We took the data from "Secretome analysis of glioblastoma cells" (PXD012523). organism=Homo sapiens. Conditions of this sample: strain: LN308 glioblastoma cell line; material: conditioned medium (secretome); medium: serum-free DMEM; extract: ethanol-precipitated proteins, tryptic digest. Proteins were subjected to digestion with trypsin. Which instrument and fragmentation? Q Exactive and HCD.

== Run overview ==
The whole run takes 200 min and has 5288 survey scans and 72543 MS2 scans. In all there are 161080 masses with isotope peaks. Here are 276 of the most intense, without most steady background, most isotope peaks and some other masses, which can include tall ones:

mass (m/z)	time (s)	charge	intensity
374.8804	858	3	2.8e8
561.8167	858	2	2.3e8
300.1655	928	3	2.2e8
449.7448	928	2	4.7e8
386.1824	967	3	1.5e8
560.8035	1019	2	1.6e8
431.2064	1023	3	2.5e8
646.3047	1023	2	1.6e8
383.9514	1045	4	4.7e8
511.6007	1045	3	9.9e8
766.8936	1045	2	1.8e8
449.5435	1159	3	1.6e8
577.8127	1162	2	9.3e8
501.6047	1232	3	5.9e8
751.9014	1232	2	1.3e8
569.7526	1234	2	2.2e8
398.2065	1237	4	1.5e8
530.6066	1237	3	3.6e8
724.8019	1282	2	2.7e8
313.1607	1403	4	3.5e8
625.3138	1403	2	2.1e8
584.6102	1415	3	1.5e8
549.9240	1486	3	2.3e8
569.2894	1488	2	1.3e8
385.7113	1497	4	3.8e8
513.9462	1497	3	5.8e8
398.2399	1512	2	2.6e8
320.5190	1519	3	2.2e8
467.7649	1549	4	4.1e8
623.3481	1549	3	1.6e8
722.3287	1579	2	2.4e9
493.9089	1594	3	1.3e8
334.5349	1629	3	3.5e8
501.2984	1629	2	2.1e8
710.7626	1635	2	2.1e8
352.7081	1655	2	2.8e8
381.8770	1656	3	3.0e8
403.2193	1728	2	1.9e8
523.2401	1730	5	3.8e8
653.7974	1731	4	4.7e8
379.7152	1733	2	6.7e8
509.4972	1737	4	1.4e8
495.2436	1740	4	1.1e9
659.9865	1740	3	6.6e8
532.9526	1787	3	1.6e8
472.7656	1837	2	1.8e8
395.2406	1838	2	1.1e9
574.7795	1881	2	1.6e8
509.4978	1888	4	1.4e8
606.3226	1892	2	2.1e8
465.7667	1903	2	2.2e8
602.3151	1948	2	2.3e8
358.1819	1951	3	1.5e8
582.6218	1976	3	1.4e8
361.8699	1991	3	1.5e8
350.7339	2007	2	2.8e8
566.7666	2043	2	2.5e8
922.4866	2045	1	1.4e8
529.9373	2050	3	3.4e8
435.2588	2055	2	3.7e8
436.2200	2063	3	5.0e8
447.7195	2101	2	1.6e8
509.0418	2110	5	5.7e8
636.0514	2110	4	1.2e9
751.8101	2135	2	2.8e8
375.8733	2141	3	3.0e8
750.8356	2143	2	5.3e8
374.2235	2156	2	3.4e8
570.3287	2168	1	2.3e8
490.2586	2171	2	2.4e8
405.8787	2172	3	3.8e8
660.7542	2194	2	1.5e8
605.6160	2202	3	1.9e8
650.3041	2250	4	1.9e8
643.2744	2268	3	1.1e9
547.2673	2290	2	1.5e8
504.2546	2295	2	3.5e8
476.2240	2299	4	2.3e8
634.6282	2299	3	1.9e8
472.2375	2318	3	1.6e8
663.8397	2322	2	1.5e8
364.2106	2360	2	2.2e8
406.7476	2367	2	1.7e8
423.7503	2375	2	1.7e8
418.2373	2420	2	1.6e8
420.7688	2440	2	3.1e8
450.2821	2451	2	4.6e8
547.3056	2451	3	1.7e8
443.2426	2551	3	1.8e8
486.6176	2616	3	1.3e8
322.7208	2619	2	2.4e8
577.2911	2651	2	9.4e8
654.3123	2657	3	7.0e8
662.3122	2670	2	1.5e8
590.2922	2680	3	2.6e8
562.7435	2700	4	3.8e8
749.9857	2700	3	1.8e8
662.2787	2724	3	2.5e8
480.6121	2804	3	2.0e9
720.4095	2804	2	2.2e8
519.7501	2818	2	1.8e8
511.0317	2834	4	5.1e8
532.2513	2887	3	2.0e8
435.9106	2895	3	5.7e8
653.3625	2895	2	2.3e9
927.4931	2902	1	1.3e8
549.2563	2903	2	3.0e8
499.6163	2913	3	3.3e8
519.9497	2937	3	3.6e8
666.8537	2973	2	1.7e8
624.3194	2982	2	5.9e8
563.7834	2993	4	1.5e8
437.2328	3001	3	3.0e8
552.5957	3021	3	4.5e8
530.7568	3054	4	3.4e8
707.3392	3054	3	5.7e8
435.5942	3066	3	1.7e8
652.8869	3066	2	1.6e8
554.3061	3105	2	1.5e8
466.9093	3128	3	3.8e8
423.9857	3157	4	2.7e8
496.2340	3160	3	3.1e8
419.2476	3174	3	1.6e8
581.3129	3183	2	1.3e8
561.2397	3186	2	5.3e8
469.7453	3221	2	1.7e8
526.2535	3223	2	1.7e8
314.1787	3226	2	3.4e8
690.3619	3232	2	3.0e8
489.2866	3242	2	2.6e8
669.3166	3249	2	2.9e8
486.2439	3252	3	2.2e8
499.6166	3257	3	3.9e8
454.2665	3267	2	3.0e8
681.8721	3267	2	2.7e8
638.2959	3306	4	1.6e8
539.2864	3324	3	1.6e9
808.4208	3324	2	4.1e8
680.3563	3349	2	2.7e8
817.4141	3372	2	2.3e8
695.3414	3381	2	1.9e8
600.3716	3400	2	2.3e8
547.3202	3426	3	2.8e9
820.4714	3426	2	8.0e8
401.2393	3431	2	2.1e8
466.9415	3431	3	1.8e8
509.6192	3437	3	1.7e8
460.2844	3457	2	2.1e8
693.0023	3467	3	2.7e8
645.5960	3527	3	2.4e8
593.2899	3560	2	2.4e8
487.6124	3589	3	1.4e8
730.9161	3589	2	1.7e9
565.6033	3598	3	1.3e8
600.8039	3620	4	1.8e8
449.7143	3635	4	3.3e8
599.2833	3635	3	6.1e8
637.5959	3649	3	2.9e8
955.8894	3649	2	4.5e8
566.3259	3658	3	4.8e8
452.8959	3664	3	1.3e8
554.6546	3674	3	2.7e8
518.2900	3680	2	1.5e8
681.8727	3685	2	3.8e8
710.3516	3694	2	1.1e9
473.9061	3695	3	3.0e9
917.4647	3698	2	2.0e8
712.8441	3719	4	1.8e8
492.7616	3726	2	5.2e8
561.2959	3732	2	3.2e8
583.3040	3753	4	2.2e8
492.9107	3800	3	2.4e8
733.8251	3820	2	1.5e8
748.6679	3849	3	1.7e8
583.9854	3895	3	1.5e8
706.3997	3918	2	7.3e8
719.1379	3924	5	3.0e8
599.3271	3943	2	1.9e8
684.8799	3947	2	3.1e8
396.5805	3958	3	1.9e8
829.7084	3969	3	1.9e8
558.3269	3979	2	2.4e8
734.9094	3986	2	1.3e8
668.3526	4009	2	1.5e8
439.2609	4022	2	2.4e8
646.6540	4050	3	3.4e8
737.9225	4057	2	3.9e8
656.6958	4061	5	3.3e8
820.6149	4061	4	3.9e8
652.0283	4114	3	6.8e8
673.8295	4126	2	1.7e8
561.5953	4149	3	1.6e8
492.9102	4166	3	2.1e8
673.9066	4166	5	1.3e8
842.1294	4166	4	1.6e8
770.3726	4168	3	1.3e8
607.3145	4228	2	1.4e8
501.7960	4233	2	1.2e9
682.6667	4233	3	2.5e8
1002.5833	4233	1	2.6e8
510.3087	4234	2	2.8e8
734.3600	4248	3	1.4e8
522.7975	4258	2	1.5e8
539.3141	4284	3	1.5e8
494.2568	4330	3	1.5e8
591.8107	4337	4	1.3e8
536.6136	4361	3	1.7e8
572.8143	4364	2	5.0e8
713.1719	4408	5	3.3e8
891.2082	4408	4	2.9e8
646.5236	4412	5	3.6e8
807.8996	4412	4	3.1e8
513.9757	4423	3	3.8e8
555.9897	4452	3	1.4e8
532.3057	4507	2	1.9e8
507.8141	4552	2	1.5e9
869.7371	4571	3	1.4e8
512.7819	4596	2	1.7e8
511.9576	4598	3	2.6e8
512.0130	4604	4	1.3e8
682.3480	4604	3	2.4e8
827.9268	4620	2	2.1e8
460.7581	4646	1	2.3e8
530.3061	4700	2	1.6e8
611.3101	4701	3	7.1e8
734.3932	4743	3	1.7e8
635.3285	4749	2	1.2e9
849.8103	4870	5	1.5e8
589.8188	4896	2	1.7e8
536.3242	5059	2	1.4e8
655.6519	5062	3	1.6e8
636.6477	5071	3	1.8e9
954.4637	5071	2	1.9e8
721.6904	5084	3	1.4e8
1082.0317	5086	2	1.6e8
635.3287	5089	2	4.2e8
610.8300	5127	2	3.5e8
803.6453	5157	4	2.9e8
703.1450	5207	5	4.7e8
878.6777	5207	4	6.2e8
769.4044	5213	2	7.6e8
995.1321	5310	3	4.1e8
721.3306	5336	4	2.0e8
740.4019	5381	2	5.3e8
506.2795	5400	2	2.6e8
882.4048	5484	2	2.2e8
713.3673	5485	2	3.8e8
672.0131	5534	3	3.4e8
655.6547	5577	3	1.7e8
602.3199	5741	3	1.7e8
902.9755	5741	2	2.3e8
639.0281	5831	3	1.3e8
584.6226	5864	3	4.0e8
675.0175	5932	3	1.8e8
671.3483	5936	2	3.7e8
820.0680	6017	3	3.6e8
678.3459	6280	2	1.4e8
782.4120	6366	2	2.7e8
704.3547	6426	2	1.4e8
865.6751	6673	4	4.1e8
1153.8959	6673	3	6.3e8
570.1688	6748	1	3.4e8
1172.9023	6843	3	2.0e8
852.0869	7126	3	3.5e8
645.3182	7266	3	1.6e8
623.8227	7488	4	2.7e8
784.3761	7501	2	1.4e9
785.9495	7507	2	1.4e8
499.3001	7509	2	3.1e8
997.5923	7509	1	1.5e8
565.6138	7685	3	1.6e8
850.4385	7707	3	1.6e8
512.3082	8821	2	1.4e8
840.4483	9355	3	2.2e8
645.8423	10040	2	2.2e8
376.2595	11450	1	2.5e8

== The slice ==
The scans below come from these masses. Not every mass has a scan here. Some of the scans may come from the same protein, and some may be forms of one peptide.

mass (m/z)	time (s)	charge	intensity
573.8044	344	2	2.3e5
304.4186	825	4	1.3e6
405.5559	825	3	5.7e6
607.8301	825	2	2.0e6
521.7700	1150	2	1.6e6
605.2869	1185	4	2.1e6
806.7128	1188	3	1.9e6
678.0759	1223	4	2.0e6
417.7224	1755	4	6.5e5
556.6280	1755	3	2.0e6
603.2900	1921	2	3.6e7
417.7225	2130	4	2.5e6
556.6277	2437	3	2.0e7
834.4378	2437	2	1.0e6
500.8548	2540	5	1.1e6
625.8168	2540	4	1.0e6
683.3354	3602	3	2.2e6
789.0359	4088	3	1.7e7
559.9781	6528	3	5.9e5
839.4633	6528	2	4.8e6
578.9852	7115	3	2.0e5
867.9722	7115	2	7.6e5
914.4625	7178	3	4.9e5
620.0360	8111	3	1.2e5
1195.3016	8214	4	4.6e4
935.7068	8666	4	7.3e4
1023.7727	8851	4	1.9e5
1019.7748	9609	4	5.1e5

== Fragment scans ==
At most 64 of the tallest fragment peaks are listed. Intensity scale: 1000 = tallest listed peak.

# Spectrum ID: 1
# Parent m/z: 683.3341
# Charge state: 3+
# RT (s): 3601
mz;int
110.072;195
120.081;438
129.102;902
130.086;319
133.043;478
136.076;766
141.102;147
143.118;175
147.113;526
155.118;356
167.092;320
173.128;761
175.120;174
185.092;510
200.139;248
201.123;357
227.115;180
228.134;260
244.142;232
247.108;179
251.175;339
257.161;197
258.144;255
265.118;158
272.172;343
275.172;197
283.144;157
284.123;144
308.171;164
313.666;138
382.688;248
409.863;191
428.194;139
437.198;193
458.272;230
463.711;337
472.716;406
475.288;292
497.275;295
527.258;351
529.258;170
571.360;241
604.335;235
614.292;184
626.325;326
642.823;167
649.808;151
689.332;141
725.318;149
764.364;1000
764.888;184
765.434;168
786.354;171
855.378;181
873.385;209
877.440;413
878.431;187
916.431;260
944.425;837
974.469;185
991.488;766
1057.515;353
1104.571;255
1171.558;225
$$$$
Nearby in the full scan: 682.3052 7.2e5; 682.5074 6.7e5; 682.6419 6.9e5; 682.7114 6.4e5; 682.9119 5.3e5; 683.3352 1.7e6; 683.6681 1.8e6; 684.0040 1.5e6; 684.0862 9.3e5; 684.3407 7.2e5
Fragment assignments: y1 147.11, y2 275.17, y4 475.29, y5 604.34, y6 764.36, y6++ 382.69, y7 877.44, y8 991.49, y9 1104.57, b2 244.14, b5 527.26, b6 626.33, b6++ 313.67, b7 786.35, b8 873.39, b8++ 437.20, b9 944.43, b9++ 472.72, b10 1057.52, b10++ 529.26, b11 1171.56, b12++ 642.82, y1-H2O 129.10, y1-NH3 130.09, y2-H2O 257.16, y2-NH3 258.14, y8-NH3 974.47, b2-NH3 227.12, b8-H2O 855.38, b8-H2O++ 428.19, b9-H2O++ 463.71, a9 916.43, internal SL-CO 173.13, internal LN-CO 200.14, internal SL 201.12, internal LN 228.13, internal PGE 284.12, imm C(cam) 133.04
Shortlist:
- SRPGEVC(+57.02)SALNLC(+57.02)ESLQK - 0.99
Source protein: Prosaposin (PSAP, P07602)

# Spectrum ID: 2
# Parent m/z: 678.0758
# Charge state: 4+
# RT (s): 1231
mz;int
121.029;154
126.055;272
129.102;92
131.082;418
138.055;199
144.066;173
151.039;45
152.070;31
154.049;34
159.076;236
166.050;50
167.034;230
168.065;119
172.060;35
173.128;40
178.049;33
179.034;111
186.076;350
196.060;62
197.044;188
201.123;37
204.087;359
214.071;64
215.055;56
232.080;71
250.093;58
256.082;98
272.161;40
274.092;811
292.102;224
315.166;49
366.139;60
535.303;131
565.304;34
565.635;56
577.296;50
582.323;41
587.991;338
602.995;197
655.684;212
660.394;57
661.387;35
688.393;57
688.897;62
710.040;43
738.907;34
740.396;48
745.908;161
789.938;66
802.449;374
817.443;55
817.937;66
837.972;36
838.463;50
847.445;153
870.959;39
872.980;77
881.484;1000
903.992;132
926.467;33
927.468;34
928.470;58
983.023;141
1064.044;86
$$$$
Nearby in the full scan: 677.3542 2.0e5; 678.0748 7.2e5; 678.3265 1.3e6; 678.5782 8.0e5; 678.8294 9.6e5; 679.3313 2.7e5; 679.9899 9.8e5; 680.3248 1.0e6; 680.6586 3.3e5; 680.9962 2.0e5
Fragment assignments: none
Shortlist: not identified

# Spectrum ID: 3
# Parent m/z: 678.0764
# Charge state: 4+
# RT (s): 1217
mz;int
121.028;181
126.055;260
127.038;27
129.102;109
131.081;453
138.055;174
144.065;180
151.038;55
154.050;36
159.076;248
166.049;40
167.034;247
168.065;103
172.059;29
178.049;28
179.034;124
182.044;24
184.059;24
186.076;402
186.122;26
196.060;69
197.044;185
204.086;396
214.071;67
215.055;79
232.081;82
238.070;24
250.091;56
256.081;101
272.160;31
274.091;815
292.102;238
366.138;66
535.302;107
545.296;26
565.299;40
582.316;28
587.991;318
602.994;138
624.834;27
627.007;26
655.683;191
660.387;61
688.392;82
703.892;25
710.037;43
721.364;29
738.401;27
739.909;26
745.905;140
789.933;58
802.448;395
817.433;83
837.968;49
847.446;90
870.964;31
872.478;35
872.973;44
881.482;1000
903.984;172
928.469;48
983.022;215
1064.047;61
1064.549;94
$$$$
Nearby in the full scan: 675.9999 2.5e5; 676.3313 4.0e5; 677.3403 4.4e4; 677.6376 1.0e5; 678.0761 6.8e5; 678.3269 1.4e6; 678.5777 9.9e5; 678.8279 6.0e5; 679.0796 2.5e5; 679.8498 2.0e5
Fragment assignments: none
Shortlist: none found

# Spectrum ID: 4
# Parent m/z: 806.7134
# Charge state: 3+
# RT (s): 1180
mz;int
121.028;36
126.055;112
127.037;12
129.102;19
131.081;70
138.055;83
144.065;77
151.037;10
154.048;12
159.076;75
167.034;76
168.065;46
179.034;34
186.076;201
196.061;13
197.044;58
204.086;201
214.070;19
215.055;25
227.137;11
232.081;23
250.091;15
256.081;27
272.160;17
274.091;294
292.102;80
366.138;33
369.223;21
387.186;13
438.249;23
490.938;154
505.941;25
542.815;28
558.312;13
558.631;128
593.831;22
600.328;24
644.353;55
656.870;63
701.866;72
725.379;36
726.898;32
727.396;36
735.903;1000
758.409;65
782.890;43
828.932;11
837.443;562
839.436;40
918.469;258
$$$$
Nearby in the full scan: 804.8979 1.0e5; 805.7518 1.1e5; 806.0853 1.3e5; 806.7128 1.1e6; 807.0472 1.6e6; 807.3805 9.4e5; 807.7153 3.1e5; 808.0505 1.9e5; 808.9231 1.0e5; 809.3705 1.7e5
Fragment assignments: none
Shortlist: no reliable match

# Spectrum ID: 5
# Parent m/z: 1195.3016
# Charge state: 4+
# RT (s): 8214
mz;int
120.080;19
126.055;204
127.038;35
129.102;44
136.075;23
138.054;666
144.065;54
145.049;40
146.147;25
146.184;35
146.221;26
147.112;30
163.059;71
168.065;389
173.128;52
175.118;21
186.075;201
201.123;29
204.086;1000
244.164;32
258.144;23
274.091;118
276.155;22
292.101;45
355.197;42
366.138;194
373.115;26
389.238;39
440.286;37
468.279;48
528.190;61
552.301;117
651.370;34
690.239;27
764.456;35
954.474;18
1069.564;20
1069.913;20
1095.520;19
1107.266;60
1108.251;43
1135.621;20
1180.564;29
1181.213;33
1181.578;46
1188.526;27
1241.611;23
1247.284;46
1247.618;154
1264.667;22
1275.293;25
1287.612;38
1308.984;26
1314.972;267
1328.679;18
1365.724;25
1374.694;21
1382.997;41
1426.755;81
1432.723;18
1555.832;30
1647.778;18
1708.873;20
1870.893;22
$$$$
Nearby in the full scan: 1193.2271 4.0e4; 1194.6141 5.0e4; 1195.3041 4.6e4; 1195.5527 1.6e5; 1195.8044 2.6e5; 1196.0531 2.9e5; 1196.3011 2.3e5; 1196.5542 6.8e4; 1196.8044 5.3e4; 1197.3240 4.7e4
Fragment assignments: y1 147.11, y2 276.16, y3 389.24, y4 552.30, y5 651.37, y6 764.46, y9 1135.62, y10 1264.67, y11 1365.72, y31+++ 1180.56, b2 201.12, b10 1188.53, b11 1287.61, b20++ 1095.52, y1-H2O 129.10, y2-H2O 258.14, y25-H2O++ 1374.69, a2 173.13, HexNAc fragment oxonium 138.05, HexNAc fragment oxonium 144.07, HexNAc-2H2O oxonium 168.07, HexNAc-H2O oxonium 186.08, HexNAc oxonium 204.09, HexHexNAc oxonium 366.14, Hex2HexNAc oxonium 528.19, Y0+++ 1247.28, Y1+++ 1314.97, internal PC(+57.02)D 373.12, imm Y 136.08, Y0+++ isotope 1247.62
Shortlist:
- SLPC(+57.02)DIC(+57.02)KDVVTAAGDMLKDNATEEEILVYLEK plus an N-glycan near 1038 Da; its composition is open - 0.90
Source protein: Prosaposin (PSAP, P07602)

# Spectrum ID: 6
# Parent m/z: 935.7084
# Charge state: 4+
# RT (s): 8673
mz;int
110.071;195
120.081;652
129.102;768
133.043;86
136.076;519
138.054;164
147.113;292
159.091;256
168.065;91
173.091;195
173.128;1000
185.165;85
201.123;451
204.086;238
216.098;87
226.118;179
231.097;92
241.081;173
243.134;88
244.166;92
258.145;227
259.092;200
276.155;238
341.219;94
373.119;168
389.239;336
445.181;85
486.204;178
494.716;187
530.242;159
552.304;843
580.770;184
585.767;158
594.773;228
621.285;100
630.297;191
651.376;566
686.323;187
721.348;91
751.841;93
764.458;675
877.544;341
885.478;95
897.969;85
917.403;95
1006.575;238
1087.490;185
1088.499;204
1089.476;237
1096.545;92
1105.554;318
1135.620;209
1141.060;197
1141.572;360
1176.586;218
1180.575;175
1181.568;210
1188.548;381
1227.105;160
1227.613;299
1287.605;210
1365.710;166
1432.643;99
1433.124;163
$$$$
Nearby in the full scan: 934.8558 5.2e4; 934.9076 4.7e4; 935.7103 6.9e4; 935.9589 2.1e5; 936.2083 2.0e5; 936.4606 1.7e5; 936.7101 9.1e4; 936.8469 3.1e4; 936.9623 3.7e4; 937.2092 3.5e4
Fragment assignments: y1 147.11, y2 276.16, y3 389.24, y4 552.30, y5 651.38, y6 764.46, y7 877.54, y8 1006.58, y9 1135.62, y11 1365.71, y19++ 1105.55, y20++ 1141.06, y21++ 1176.59, y22++ 1227.11, y31+++ 1180.58, b2 201.12, b6 686.32, b9 1089.48, b10 1188.55, b10++ 594.77, b11 1287.61, b17++ 917.40, y1-H2O 129.10, y2-H2O 258.15, y19-H2O++ 1096.55, b10-H2O++ 585.77, b13-H2O++ 721.35, a2 173.13, internal TA 173.09, internal TE 231.10, internal EE-H2O 241.08, internal EI 243.13, internal EE 259.09, internal PC(+57.02)D 373.12, internal LPC(+57.02)D 486.20, imm C(cam) 133.04, imm Y 136.08, y20++ isotope 1141.57, y22++ isotope 1227.61
Shortlist:
- SLPC(+57.02)DIC(+57.02)KDVVTAAGDMLKDNATEEEILVYLEK - 0.99
Source protein: Prosaposin (PSAP, P07602)

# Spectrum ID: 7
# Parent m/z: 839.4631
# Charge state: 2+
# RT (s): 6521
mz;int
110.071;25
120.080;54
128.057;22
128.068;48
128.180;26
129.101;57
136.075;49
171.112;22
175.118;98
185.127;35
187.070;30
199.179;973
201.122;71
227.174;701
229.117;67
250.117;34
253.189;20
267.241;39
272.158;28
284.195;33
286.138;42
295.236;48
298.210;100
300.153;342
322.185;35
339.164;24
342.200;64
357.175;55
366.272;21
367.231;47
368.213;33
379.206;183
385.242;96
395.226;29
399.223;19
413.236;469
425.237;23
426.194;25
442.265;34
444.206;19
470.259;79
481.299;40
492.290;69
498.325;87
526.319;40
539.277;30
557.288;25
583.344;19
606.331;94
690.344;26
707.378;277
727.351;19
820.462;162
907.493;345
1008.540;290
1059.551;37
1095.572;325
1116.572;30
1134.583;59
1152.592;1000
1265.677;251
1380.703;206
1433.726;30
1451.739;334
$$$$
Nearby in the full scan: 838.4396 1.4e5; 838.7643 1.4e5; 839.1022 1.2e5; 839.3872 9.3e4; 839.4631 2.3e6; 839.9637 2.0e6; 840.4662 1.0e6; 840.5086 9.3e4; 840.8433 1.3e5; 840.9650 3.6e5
Fragment assignments: y1 175.12, y2 322.19, y3 379.21, y4 492.29, y5 606.33, y6 707.38, y7 820.46, y8 907.49, y9 1008.54, y10 1095.57, y11 1152.59, y12 1265.68, y13 1380.70, y14 1451.74, b2 227.17, b3 298.21, b4 413.24, b5 526.32, b6 583.34, y11-H2O 1134.58, y14-H2O 1433.73, b4-H2O 395.23, a2 199.18, a4 385.24, a5 498.33, internal LG 171.11, internal IA 185.13, internal AD 187.07, internal SI 201.12, internal DL 229.12, internal DLG 286.14, internal IAD 300.15, internal ADLG 357.18, internal ITNL 442.27, imm F 120.08
Shortlist:
- LIADLGSTSITNLGFR - 0.99
Source protein: Protein FAM3C (FAM3C, Q92520)

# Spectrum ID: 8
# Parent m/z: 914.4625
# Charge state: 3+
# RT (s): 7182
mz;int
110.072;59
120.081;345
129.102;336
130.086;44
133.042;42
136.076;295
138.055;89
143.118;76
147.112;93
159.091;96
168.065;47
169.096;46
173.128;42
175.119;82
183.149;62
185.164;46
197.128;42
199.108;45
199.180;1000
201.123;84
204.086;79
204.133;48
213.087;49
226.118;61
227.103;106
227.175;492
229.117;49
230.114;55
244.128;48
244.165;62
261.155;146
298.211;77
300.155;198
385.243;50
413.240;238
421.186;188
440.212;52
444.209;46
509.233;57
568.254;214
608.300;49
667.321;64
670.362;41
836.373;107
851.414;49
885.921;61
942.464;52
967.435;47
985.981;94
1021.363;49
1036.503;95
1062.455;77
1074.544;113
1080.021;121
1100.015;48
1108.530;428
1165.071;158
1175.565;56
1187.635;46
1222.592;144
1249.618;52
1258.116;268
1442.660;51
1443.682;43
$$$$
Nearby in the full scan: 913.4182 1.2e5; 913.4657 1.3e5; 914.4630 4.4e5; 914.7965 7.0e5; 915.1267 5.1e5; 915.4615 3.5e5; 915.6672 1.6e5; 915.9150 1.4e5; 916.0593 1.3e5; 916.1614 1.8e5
Relative to scan 7, this peptide measures about 1063.45 Da heavier. Shared peaks include scan 7's b2, b3 and b4. Moved by the same mass: scan 7's y3 to 1442.66 (y12 here).
Fragment assignments: y1 147.11, y2 204.13, y3 261.16, y4 421.19, y5 568.25, y6 667.32, y8 967.44, y12 1442.66, y15++ 885.92, y16++ 942.46, y17++ 985.98, y18++ 1036.50, y19++ 1080.02, y20++ 1108.53, y21++ 1165.07, y22++ 1222.59, b2 227.18, b3 298.21, b4 413.24, y1-H2O 129.10, y1-NH3 130.09, y3-NH3 244.13, y7-NH3 836.37, y20-NH3++ 1100.02, a2 199.18, a4 385.24, internal SI-CO 173.13, internal SI 201.12, internal DL 229.12, internal IAD 300.16, imm F 120.08, imm C(cam) 133.04, imm W 159.09
Shortlist:
- LIADLGSTSITNLGFRDNWVFC(+57.02)GGK - 0.99
Source protein: Protein FAM3C (FAM3C, Q92520)

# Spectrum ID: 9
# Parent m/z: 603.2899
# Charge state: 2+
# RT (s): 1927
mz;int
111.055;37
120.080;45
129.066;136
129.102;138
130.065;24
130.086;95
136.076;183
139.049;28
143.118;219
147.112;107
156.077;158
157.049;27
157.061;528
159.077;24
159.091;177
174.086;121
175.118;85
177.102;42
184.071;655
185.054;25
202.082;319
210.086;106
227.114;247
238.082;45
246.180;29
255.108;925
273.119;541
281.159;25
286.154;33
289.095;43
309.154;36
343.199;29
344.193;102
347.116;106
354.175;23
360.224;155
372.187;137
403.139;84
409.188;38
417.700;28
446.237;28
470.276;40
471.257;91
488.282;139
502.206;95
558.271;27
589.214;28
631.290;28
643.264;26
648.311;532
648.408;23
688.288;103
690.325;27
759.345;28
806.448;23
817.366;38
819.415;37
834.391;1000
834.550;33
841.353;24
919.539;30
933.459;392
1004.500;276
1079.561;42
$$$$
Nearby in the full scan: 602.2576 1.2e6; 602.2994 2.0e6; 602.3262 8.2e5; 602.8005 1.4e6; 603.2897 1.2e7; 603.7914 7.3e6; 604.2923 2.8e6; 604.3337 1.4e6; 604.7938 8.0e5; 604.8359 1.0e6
Fragment assignments: y1 147.11, y2 246.18, y3 360.22, y4 488.28, y5 648.31, y6 834.39, y6++ 417.70, y7 933.46, y8 1004.50, b2 202.08, b3 273.12, b4 372.19, b5 558.27, y1-H2O 129.10, y1-NH3 130.09, y3-NH3 343.20, y4-NH3 471.26, y5-NH3 631.29, y6-NH3 817.37, y6-NH3++ 409.19, b2-H2O 184.07, b3-H2O 255.11, b4-H2O 354.18, a2 174.09, a4 344.19, internal SA 159.08, internal VW 286.15, internal C(+57.02)Q 289.10, internal WC(+57.02) 347.12, internal C(+57.02)QN 403.14, internal C(+57.02)QNV 502.21, internal WC(+57.02)QN 589.21, imm W 159.09
Shortlist:
- (+57.02)-GSAVWC(+57.02)QNVK - 0.75
- another sequence or form - 0.25
Source protein: Prosaposin (PSAP, P07602), if the peptide is right

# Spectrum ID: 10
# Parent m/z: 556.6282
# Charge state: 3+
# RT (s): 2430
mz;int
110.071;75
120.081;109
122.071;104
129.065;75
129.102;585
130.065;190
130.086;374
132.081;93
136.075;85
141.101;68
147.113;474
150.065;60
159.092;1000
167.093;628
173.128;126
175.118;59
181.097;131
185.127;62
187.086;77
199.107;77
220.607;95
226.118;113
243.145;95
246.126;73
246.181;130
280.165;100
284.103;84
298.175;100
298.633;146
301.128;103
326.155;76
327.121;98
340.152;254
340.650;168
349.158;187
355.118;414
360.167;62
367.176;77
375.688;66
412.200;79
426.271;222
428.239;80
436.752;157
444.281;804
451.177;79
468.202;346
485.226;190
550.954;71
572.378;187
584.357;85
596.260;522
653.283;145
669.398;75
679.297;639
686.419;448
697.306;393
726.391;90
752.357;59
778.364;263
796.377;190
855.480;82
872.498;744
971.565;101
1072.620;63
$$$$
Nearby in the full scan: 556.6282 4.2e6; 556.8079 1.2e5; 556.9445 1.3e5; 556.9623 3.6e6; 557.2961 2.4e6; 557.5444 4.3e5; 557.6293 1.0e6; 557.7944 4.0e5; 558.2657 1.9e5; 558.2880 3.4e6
Fragment assignments: y1 147.11, y2 246.18, y4 444.28, y5 572.38, y6 686.42, y7 872.50, y7++ 436.75, y8 971.57, y9 1072.62, b2 355.12, b3 468.20, b4 596.26, b4++ 298.63, b5 697.31, b5++ 349.16, b6 796.38, y1-H2O 129.10, y1-NH3 130.09, y4-H2O 426.27, y6-NH3 669.40, y7-NH3++ 428.24, b5-H2O 679.30, b5-H2O++ 340.15, b6-H2O 778.36, a1 167.09, a2 327.12, prec-NH3+++ 550.95, internal PT-H2O 181.10, internal PT 199.11, internal NK 243.15, internal PTV-H2O 280.17, internal PTV 298.18, internal WN 301.13, imm H 110.07, imm W 159.09
Shortlist:
- (+57.02)-HC(+57.02)LQTVWNKPTVK - 0.55
- H(+57.02)C(+57.02)LQTVWNKPTVK - 0.35
Source protein: Prosaposin (PSAP, P07602)

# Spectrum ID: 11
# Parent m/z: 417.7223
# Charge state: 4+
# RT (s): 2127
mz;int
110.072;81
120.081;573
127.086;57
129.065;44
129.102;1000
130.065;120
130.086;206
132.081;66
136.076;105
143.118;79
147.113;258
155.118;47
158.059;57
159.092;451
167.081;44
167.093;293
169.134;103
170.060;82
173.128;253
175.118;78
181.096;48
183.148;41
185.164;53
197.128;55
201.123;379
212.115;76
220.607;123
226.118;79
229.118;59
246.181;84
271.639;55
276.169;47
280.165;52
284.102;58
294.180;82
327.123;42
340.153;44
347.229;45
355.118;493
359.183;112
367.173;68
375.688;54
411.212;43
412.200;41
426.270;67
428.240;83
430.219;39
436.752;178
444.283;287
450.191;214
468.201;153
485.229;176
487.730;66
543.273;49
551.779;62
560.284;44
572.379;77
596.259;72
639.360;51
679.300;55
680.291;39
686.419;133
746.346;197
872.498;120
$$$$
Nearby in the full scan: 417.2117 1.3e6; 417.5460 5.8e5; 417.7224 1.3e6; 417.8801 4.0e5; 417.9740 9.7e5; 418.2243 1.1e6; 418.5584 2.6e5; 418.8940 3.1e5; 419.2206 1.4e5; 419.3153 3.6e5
Fragment assignments: y1 147.11, y2 246.18, y3 347.23, y4 444.28, y5 572.38, y6 686.42, y7 872.50, y7++ 436.75, b2 355.12, b3 468.20, b4 596.26, y1-H2O 129.10, y1-NH3 130.09, y4-H2O 426.27, y7-NH3++ 428.24, b3-H2O 450.19, b5-H2O 679.30, b5-H2O++ 340.15, a1 167.09, a2 327.12, internal TV-CO 173.13, internal TV 201.12, imm H 110.07, imm W 159.09
Shortlist:
- (+57.02)-HC(+57.02)LQTVWNKPTVK - 0.50
- H(+57.02)C(+57.02)LQTVWNKPTVK - 0.35
Source protein: Prosaposin (PSAP, P07602)

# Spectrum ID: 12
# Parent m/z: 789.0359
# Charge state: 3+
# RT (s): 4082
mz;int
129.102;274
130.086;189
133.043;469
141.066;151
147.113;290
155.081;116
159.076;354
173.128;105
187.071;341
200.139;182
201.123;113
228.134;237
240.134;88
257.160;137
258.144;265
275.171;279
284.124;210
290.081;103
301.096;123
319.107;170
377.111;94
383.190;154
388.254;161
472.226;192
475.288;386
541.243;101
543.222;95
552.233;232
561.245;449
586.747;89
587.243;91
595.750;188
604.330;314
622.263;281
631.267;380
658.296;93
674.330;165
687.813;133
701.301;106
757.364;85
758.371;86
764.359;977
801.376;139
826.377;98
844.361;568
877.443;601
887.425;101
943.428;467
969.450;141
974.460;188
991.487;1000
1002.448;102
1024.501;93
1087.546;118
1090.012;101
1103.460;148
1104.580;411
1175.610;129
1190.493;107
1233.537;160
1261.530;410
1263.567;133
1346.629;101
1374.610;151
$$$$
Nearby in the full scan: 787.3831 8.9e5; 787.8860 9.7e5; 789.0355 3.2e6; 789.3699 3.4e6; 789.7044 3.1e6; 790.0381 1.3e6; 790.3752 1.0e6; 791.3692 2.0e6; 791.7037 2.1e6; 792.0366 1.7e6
Compared with scan 1, the neutral mass is about 317.11 Da heavier. Shared peaks include that scan's y1, y2, y4, y5, y6, y7, y8 and y9. Shifted by that mass: scan 1's b2 to 561.25 (b5 here), b5 to 844.36 (b8 here), b6 to 943.43 (b9 here), b7 to 1103.46 (b10 here), b8 to 1190.49 (b11 here).
Fragment assignments: y1 147.11, y2 275.17, y3 388.25, y4 475.29, y5 604.33, y6 764.36, y7 877.44, y8 991.49, y9 1104.58, y10 1175.61, y18++ 1024.50, y19++ 1090.01, b2 187.07, b5 561.25, b6 658.30, b8 844.36, b9 943.43, b10 1103.46, b10++ 552.23, b11 1190.49, b11++ 595.75, b12 1261.53, b12++ 631.27, b13 1374.61, b13++ 687.81, b15++ 801.38, y1-H2O 129.10, y1-NH3 130.09, y2-H2O 257.16, y2-NH3 258.14, y8-NH3 974.46, y9-NH3 1087.55, b11-H2O++ 586.75, b12-H2O++ 622.26, a2 159.08, a12 1233.54, internal PG 155.08, internal SL-CO 173.13, internal LN-CO 200.14, internal SL 201.12, internal LN 228.13, internal PGE 284.12, internal C(+57.02)E 290.08, internal C(+57.02)SA-H2O 301.10, internal C(+57.02)SA 319.11, internal C(+57.02)ES 377.11, internal PGEV 383.19, internal PGEVC(+57.02) 543.22, imm C(cam) 133.04, b11-H2O++ isotope 587.24
Shortlist:
- GEMSRPGEVC(+57.02)SALNLC(+57.02)ESLQK - 0.99
Source protein: Prosaposin (PSAP, P07602)

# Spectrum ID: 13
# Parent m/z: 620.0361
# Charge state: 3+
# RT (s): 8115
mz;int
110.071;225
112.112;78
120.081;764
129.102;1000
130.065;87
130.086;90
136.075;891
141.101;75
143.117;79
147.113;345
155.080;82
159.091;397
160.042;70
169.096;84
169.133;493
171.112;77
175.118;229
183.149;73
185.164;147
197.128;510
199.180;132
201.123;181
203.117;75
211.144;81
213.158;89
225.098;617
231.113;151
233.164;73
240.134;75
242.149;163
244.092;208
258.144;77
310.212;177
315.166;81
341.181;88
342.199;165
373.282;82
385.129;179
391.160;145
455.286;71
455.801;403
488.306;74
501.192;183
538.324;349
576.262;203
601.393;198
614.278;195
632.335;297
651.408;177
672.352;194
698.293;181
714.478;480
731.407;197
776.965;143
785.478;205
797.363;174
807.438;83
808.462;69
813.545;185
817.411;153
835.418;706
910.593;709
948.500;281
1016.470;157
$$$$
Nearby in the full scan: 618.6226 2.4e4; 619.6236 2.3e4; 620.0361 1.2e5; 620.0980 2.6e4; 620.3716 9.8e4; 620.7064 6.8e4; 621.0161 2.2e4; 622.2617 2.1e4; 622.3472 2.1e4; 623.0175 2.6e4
Fragment assignments: y1 147.11, y3 373.28, y4 488.31, y5 601.39, y6 714.48, y7 813.55, y8 910.59, y8++ 455.80, b2 258.14, b6 672.35, b7 835.42, b8 948.50, y1-H2O 129.10, y1-NH3 130.09, b2-H2O 240.13, b7-H2O 817.41, internal LPV 310.21, internal EIV 342.20, internal ILDI 455.29, internal PVILD 538.32, internal PVILDI 651.41, imm Y 136.08
Shortlist:
- KEIVDSYLPVILDIIK - 0.99
Source protein: Prosaposin (PSAP, P07602)

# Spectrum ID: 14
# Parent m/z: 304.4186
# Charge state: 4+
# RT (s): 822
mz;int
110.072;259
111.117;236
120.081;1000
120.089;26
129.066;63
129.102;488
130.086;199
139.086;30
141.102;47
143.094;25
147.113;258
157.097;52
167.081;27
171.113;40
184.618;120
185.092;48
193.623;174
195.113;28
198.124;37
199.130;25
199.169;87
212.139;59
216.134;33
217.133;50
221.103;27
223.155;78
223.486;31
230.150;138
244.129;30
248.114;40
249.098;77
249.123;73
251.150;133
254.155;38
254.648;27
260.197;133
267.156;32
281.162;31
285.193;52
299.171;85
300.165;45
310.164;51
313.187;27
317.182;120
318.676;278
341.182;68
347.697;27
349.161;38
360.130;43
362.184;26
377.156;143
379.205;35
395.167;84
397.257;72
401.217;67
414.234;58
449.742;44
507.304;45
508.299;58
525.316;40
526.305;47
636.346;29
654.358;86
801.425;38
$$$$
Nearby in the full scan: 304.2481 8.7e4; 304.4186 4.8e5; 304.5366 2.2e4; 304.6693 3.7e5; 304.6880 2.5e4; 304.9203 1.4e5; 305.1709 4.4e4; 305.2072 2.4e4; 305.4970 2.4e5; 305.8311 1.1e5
Fragment assignments: y1 147.11, y2 260.20, y3 397.26, y3++ 199.13, y4 525.32, y5 654.36, y6 801.43, y6++ 401.22, y7++ 449.74, y7+++ 300.17, b2 230.15, b3 317.18, b4 414.23, y1-H2O 129.10, y1-NH3 130.09, y4-H2O 507.30, y4-NH3++ 254.65, y5-H2O 636.35, y5-H2O++ 318.68, b2-H2O 212.14, b3-H2O 299.17, internal SP-CO 157.10, internal SP-H2O 167.08, internal SP 185.09, internal KS-H2O 198.12, internal KS 216.13, internal HI-CO 223.16, internal HI 251.15, internal KSP 313.19, internal EQH-H2O 377.16, internal EQH 395.17, imm H 110.07, imm F 120.08
Shortlist:
- TKSPFEQHIK - 0.99
Source protein: Protein FAM3C (FAM3C, Q92520)

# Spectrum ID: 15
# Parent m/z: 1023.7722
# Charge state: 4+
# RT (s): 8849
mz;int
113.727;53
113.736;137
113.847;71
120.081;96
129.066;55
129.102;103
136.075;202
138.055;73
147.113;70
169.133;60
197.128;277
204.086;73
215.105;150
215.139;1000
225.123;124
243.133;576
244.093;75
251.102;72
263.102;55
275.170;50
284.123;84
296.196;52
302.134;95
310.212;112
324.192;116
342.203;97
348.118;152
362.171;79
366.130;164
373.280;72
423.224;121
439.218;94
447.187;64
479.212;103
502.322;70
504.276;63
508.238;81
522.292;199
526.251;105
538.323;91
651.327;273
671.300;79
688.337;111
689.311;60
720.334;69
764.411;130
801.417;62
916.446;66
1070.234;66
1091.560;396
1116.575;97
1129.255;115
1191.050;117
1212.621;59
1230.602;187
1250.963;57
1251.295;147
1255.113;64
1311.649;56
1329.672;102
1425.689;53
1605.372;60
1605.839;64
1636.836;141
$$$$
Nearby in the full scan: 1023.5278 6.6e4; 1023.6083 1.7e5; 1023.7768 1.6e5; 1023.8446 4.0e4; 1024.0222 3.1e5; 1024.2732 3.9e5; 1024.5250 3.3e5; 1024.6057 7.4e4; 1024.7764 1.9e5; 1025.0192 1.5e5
Fragment assignments: y1 147.11, y2 275.17, y21++ 1191.05, y23++ 1311.65, y25++ 1425.69, y29++ 1636.84, y29+++ 1091.56, y30+++ 1129.26, y32+++ 1212.62, y33+++ 1250.96, b2 243.13, b3 342.20, y1-H2O 129.10, b2-H2O 225.12, b3-H2O 324.19, b5-H2O 526.25, b6-H2O 689.31, a2 215.14, internal PV-CO 169.13, internal PV 197.13, internal SY 251.10, internal PGE 284.12, internal VDS 302.13, internal LPV 310.21, internal DSY-H2O 348.12, internal DSY 366.13, internal DSYL 479.21, internal PVILD 538.32, imm Y 136.08, y33+++ isotope 1251.30
Shortlist:
- EIVDSYLPVILDIIKGEM(+15.99)SRPGEVC(+57.02)SALNLC(+57.02)ESLQK - 0.90
Source protein: Prosaposin (PSAP, P07602)

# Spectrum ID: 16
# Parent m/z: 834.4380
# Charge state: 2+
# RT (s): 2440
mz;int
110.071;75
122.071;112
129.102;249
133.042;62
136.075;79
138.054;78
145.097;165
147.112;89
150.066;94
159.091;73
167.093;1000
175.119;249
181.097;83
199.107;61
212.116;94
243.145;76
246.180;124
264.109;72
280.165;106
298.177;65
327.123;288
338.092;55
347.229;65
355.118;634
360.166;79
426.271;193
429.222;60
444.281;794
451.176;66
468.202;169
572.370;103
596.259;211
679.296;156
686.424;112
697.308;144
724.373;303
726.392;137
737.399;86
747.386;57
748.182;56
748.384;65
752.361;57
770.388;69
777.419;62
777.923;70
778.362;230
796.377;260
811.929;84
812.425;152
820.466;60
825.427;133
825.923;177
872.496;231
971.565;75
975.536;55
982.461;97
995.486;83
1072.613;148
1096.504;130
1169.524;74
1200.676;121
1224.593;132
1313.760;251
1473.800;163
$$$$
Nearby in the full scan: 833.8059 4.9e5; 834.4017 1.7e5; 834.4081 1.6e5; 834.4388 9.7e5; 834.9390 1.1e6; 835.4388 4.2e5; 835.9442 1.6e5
Fragment assignments: y1 147.11, y2 246.18, y3 347.23, y4 444.28, y5 572.37, y6 686.42, y7 872.50, y8 971.57, y9 1072.61, y10 1200.68, y11 1313.76, y12 1473.80, y12++ 737.40, b2 355.12, b3 468.20, b4 596.26, b5 697.31, b6 796.38, b7 982.46, b8 1096.50, b9 1224.59, y1-H2O 129.10, y4-H2O 426.27, b5-H2O 679.30, b6-H2O 778.36, a1 167.09, a2 327.12, prec-H2O++ 825.43, prec-NH3++ 825.92, internal PT-H2O 181.10, internal PT 199.11, internal NK 243.15, internal PTV-H2O 280.17, internal PTV 298.18, internal WNK 429.22, imm H 110.07, imm C(cam) 133.04, imm W 159.09
Shortlist:
- H(+57.02)C(+57.02)LQTVWNKPTVK - 0.50
- (+57.02)-HC(+57.02)LQTVWNKPTVK - 0.40
Source protein: Prosaposin (PSAP, P07602)

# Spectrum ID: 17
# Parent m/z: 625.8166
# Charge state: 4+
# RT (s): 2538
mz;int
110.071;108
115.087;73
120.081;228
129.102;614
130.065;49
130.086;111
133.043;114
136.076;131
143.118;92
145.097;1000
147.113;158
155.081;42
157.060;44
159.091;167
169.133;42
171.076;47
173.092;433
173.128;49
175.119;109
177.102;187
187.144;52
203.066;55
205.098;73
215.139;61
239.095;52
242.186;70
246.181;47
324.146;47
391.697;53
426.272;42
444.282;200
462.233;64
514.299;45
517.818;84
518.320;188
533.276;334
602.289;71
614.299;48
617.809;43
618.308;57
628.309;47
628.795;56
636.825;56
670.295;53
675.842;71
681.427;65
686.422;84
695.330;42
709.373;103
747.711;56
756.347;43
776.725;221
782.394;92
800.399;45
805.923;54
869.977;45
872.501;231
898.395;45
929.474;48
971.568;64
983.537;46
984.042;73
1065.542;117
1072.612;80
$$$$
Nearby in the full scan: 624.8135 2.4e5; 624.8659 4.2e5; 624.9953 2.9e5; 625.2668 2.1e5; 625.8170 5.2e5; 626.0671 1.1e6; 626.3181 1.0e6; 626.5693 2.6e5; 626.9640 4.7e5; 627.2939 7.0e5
Fragment assignments: y1 147.11, y2 246.18, y4 444.28, y6 686.42, y7 872.50, y8 971.57, y9 1072.61, y13++ 805.92, y14++ 869.98, y17++ 983.54, y18+++ 709.37, y19+++ 747.71, y20+++ 776.73, y21+++ 800.40, b2 173.09, y1-H2O 129.10, y1-NH3 130.09, y4-H2O 426.27, b2-H2O 155.08, b14-H2O++ 756.35, a2 145.10, internal SD 203.07, imm H 110.07, imm C(cam) 133.04, imm W 159.09, y17++ isotope 984.04
Shortlist:
- TASDC(+57.02)GAVKHC(+57.02)LQTVWNKPTVK - 0.99
Source protein: Prosaposin (PSAP, P07602)

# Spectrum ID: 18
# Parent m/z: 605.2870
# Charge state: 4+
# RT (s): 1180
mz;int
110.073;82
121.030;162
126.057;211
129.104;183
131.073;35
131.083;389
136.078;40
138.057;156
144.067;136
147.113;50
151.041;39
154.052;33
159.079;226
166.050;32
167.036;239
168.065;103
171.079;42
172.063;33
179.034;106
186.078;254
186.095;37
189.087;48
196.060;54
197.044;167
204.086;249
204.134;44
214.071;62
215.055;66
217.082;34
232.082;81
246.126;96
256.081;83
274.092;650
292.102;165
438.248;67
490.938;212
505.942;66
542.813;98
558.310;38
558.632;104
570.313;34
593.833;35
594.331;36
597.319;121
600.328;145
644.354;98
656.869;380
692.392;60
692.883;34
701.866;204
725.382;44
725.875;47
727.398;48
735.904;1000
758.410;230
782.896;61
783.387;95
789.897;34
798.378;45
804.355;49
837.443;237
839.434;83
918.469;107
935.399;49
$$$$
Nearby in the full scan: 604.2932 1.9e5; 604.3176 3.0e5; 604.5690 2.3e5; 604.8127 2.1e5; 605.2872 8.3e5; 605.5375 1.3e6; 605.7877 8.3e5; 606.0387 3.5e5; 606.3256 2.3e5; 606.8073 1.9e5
Fragment assignments: none
Shortlist: none found

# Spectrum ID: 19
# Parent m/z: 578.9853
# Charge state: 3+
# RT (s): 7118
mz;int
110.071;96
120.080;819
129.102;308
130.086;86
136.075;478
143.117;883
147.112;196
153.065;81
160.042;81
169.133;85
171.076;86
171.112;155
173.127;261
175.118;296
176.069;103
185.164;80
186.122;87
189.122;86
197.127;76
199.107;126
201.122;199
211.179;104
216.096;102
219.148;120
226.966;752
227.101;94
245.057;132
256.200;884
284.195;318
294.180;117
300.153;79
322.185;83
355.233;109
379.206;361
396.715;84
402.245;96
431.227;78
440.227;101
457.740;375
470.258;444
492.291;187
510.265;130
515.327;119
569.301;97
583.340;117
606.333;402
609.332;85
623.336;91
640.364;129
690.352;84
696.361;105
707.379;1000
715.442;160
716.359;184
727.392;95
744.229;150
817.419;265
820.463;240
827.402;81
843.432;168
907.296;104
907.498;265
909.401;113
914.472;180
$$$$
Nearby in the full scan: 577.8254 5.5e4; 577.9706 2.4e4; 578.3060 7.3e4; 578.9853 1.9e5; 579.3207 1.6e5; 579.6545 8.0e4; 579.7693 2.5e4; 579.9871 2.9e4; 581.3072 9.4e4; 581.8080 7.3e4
Relative to scan 7, the neutral mass is about 57.02 Da heavier. Recurring here: scan 7's y1, y2, y3, y4, y5, y6, y7 and y8. Moved by the same mass: scan 7's b2 to 284.20, b3 to 355.23, b4 to 470.26, b5 to 583.34, b6 to 640.36.
Fragment assignments: y1 175.12, y2 322.19, y3 379.21, y4 492.29, y5 606.33, y6 707.38, y7 820.46, y8 907.50, b1 171.11, b2 284.20, b3 355.23, b4 470.26, b5 583.34, b6 640.36, b7 727.39, y6-NH3 690.35, a1 143.12, a2 256.20, internal SI-CO 173.13, internal SI 201.12, internal TN 216.10, internal IAD 300.15, imm F 120.08
Shortlist:
- (+57.02)-LIADLGSTSITNLGFR - 0.90
Source protein: Protein FAM3C (FAM3C, Q92520)

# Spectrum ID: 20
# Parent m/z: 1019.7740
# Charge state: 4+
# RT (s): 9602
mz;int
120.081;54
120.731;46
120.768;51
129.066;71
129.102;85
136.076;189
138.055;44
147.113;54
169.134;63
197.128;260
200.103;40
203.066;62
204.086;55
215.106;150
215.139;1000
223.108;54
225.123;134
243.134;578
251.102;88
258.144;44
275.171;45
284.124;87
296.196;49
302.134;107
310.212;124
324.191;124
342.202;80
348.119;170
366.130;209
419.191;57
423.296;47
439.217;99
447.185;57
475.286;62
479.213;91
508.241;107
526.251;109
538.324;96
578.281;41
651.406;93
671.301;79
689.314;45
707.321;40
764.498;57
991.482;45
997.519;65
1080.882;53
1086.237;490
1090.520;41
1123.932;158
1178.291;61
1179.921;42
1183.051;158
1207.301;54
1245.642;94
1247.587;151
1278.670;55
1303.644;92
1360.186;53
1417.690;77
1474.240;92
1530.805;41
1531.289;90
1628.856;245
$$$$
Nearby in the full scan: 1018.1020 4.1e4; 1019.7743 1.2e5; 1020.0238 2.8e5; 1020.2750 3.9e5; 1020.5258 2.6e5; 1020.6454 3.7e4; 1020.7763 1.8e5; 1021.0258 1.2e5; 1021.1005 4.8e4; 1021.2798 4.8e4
Compared with scan 15, the neutral mass is about 15.99 Da lighter. The peaks in common include that scan's b2, b3, y1 and y2. Shifted by that mass, divided by the ion's charge: that scan's y21++ to 1183.05, y23++ to 1303.64, y25++ to 1417.69, y29++ to 1628.86, y29+++ to 1086.24.
Fragment assignments: y1 147.11, y2 275.17, y4 475.29, y8 991.48, y21++ 1183.05, y23++ 1303.64, y24++ 1360.19, y25++ 1417.69, y26++ 1474.24, y27++ 1530.81, y29++ 1628.86, y29+++ 1086.24, y30+++ 1123.93, y31+++ 1178.29, y32+++ 1207.30, y33+++ 1245.64, y34+++ 1278.67, b2 243.13, b3 342.20, b6 707.32, y1-H2O 129.10, y2-NH3 258.14, b2-H2O 225.12, b3-H2O 324.19, b4-H2O 439.22, b5-H2O 526.25, b6-H2O 689.31, a2 215.14, internal PV-CO 169.13, internal PV 197.13, internal DS 203.07, internal SY-CO 223.11, internal SY 251.10, internal PGE 284.12, internal VDS 302.13, internal LPV 310.21, internal DSY-H2O 348.12, internal DSY 366.13, internal LPVI 423.30, internal DSYL 479.21, internal PVILD 538.32, internal PVILDI 651.41, imm Y 136.08
Shortlist:
- EIVDSYLPVILDIIKGEMSRPGEVC(+57.02)SALNLC(+57.02)ESLQK - 0.90
Source protein: Prosaposin (PSAP, P07602)

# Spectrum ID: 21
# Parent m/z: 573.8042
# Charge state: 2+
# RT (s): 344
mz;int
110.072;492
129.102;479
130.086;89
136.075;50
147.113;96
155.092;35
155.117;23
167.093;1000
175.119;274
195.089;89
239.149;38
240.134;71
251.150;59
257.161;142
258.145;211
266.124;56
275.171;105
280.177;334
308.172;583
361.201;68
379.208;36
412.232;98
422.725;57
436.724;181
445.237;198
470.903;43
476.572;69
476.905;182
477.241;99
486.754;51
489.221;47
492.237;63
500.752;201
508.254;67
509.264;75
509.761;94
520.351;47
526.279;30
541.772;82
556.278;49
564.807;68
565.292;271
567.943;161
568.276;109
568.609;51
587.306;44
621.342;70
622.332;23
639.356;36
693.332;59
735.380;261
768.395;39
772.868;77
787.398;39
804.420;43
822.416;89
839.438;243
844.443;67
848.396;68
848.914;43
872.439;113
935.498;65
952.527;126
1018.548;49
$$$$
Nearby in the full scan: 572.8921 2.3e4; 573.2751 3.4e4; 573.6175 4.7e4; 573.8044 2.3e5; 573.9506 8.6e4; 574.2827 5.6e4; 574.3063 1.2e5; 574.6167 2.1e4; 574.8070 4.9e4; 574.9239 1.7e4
Fragment assignments: y1 147.11, y2 275.17, y3 412.23, y4 526.28, y5 639.36, y6 768.40, y7 839.44, y8 952.53, b2 308.17, b3 379.21, b4 508.25, b5 621.34, b6 735.38, b7 872.44, b7++ 436.72, b8++ 500.75, y1-H2O 129.10, y1-NH3 130.09, y2-H2O 257.16, y2-NH3 258.15, y5-NH3 622.33, y7-NH3 822.42, y8-NH3 935.50, b3-H2O 361.20, b8-NH3++ 492.24, a1 167.09, a2 280.18, a7 844.44, prec-H2O++ 564.81, prec-NH3++ 565.29, internal HQ 266.12, imm H 110.07
Shortlist:
- H(+57.02)LAELNHQK - 0.65
- (+57.02)-HLAELNHQK - 0.25
Source protein: Prosaposin (PSAP, P07602)

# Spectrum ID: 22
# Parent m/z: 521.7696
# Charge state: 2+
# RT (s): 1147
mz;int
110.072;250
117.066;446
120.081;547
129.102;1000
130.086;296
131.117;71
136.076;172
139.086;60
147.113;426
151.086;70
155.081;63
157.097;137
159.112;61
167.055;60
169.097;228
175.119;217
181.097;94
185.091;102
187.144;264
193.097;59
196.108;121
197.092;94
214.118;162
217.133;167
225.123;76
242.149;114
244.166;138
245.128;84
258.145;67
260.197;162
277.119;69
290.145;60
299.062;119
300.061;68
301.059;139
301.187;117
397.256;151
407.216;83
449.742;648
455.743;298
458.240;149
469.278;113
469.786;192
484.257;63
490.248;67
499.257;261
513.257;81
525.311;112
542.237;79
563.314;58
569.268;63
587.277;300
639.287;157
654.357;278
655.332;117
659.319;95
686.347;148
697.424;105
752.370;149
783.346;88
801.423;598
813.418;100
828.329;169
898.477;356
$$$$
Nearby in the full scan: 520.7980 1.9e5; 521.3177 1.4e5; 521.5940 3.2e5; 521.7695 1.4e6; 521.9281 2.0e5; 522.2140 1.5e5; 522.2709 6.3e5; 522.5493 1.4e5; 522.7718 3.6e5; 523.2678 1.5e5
Relative to scan 14, the neutral mass is about 172.12 Da lighter. Shared peaks include scan 14's y1, y2, y3, y4, y5, y6 and y7++.
Fragment assignments: y1 147.11, y2 260.20, y3 397.26, y4 525.31, y5 654.36, y6 801.42, y7 898.48, y7++ 449.74, b6 783.35, y1-H2O 129.10, y1-NH3 130.09, a1 117.07, a2 214.12, prec-NH3++ 513.26, internal PF-CO 217.13, internal PF 245.13, internal FE 277.12, internal FEQH 542.24, internal PFEQH 639.29, internal PFEQHI 752.37, imm H 110.07, imm F 120.08
Shortlist:
- (+57.02)-SPFEQHIK - 0.90
Source protein: Protein FAM3C (FAM3C, Q92520)

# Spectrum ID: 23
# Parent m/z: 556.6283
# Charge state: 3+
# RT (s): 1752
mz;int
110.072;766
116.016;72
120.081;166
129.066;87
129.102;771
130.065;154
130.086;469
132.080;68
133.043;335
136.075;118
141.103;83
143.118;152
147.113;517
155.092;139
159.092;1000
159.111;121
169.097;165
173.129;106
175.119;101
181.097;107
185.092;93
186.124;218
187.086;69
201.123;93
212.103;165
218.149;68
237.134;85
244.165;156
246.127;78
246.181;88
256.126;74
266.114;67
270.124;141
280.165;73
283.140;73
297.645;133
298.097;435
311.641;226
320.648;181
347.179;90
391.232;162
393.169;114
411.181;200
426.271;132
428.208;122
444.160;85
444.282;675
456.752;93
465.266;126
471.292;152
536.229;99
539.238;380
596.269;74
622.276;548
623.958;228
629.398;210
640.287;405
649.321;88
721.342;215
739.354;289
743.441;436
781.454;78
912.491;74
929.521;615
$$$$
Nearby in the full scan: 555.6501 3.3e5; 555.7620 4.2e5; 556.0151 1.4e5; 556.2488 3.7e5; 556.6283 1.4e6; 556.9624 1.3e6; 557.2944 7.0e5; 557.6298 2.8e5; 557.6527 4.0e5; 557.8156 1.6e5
Compared with scan 17, the neutral mass is about 832.37 Da lighter. The peaks in common include scan 17's y1, y2 and y4.
Fragment assignments: y1 147.11, y2 246.18, y4 444.28, y5 629.40, y6 743.44, y7 929.52, y7++ 465.27, b2 298.10, b3 411.18, b4 539.24, b4++ 270.12, b5 640.29, b5++ 320.65, b6 739.35, y1-H2O 129.10, y1-NH3 130.09, y4-H2O 426.27, y7-NH3 912.49, y7-NH3++ 456.75, b3-H2O 393.17, b5-H2O 622.28, b5-H2O++ 311.64, b6-H2O 721.34, internal TV-CO 173.13, internal TV 201.12, imm H 110.07, imm C(cam) 133.04, imm W 159.09
Shortlist:
- HC(+57.02)LQTVWNK(+57.02)PTVK - 0.90
Source protein: Prosaposin (PSAP, P07602)

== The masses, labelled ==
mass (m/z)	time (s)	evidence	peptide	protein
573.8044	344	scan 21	H(+57.02)LAELNHQK (site uncertain)	PSAP
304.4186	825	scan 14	TKSPFEQHIK	FAM3C
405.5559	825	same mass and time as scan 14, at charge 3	TKSPFEQHIK	FAM3C
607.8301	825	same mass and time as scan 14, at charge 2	TKSPFEQHIK	FAM3C
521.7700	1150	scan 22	(+57.02)-SPFEQHIK	FAM3C
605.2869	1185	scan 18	unlabelled	-
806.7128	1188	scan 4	unlabelled	-
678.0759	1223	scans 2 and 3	unlabelled	-
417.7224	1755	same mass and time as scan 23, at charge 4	HC(+57.02)LQTVWNK(+57.02)PTVK	PSAP
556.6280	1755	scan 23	HC(+57.02)LQTVWNK(+57.02)PTVK	PSAP
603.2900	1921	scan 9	(+57.02)-GSAVWC(+57.02)QNVK (uncertain)	PSAP, if the peptide is right
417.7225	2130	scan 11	(+57.02)-HC(+57.02)LQTVWNKPTVK (site uncertain)	PSAP
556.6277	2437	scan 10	(+57.02)-HC(+57.02)LQTVWNKPTVK (site uncertain)	PSAP
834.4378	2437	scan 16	H(+57.02)C(+57.02)LQTVWNKPTVK (site uncertain)	PSAP
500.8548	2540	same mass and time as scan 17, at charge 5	TASDC(+57.02)GAVKHC(+57.02)LQTVWNKPTVK	PSAP
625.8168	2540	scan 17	TASDC(+57.02)GAVKHC(+57.02)LQTVWNKPTVK	PSAP
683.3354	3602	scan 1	SRPGEVC(+57.02)SALNLC(+57.02)ESLQK	PSAP
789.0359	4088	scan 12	GEMSRPGEVC(+57.02)SALNLC(+57.02)ESLQK	PSAP
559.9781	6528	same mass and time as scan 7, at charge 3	LIADLGSTSITNLGFR	FAM3C
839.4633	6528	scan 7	LIADLGSTSITNLGFR	FAM3C
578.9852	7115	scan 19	(+57.02)-LIADLGSTSITNLGFR	FAM3C
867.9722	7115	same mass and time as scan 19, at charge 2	(+57.02)-LIADLGSTSITNLGFR	FAM3C
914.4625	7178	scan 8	LIADLGSTSITNLGFRDNWVFC(+57.02)GGK	FAM3C
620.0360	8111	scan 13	KEIVDSYLPVILDIIK	PSAP
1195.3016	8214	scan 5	SLPC(+57.02)DIC(+57.02)KDVVTAAGDMLKDNATEEEILVYLEK, glycosylated (about 1038 Da of glycan, composition uncertain)	PSAP
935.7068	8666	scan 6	SLPC(+57.02)DIC(+57.02)KDVVTAAGDMLKDNATEEEILVYLEK	PSAP
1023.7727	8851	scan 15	EIVDSYLPVILDIIKGEM(+15.99)SRPGEVC(+57.02)SALNLC(+57.02)ESLQK	PSAP
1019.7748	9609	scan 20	EIVDSYLPVILDIIKGEMSRPGEVC(+57.02)SALNLC(+57.02)ESLQK	PSAP

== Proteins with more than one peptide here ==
- Scans 1, 5, 6, 10, 11, 12, 13, 15, 16, 17, 20, 21 and 23: 8 peptides of Prosaposin (PSAP, P07602). These scans cover residues 38-92 and 107-152 of its 524 residues. Scan 9 may belong here too.
- Scans 7, 8, 14, 19 and 22: 4 peptides of Protein FAM3C (FAM3C, Q92520). These scans cover residues 164-188 and 192-201 of its 227 residues.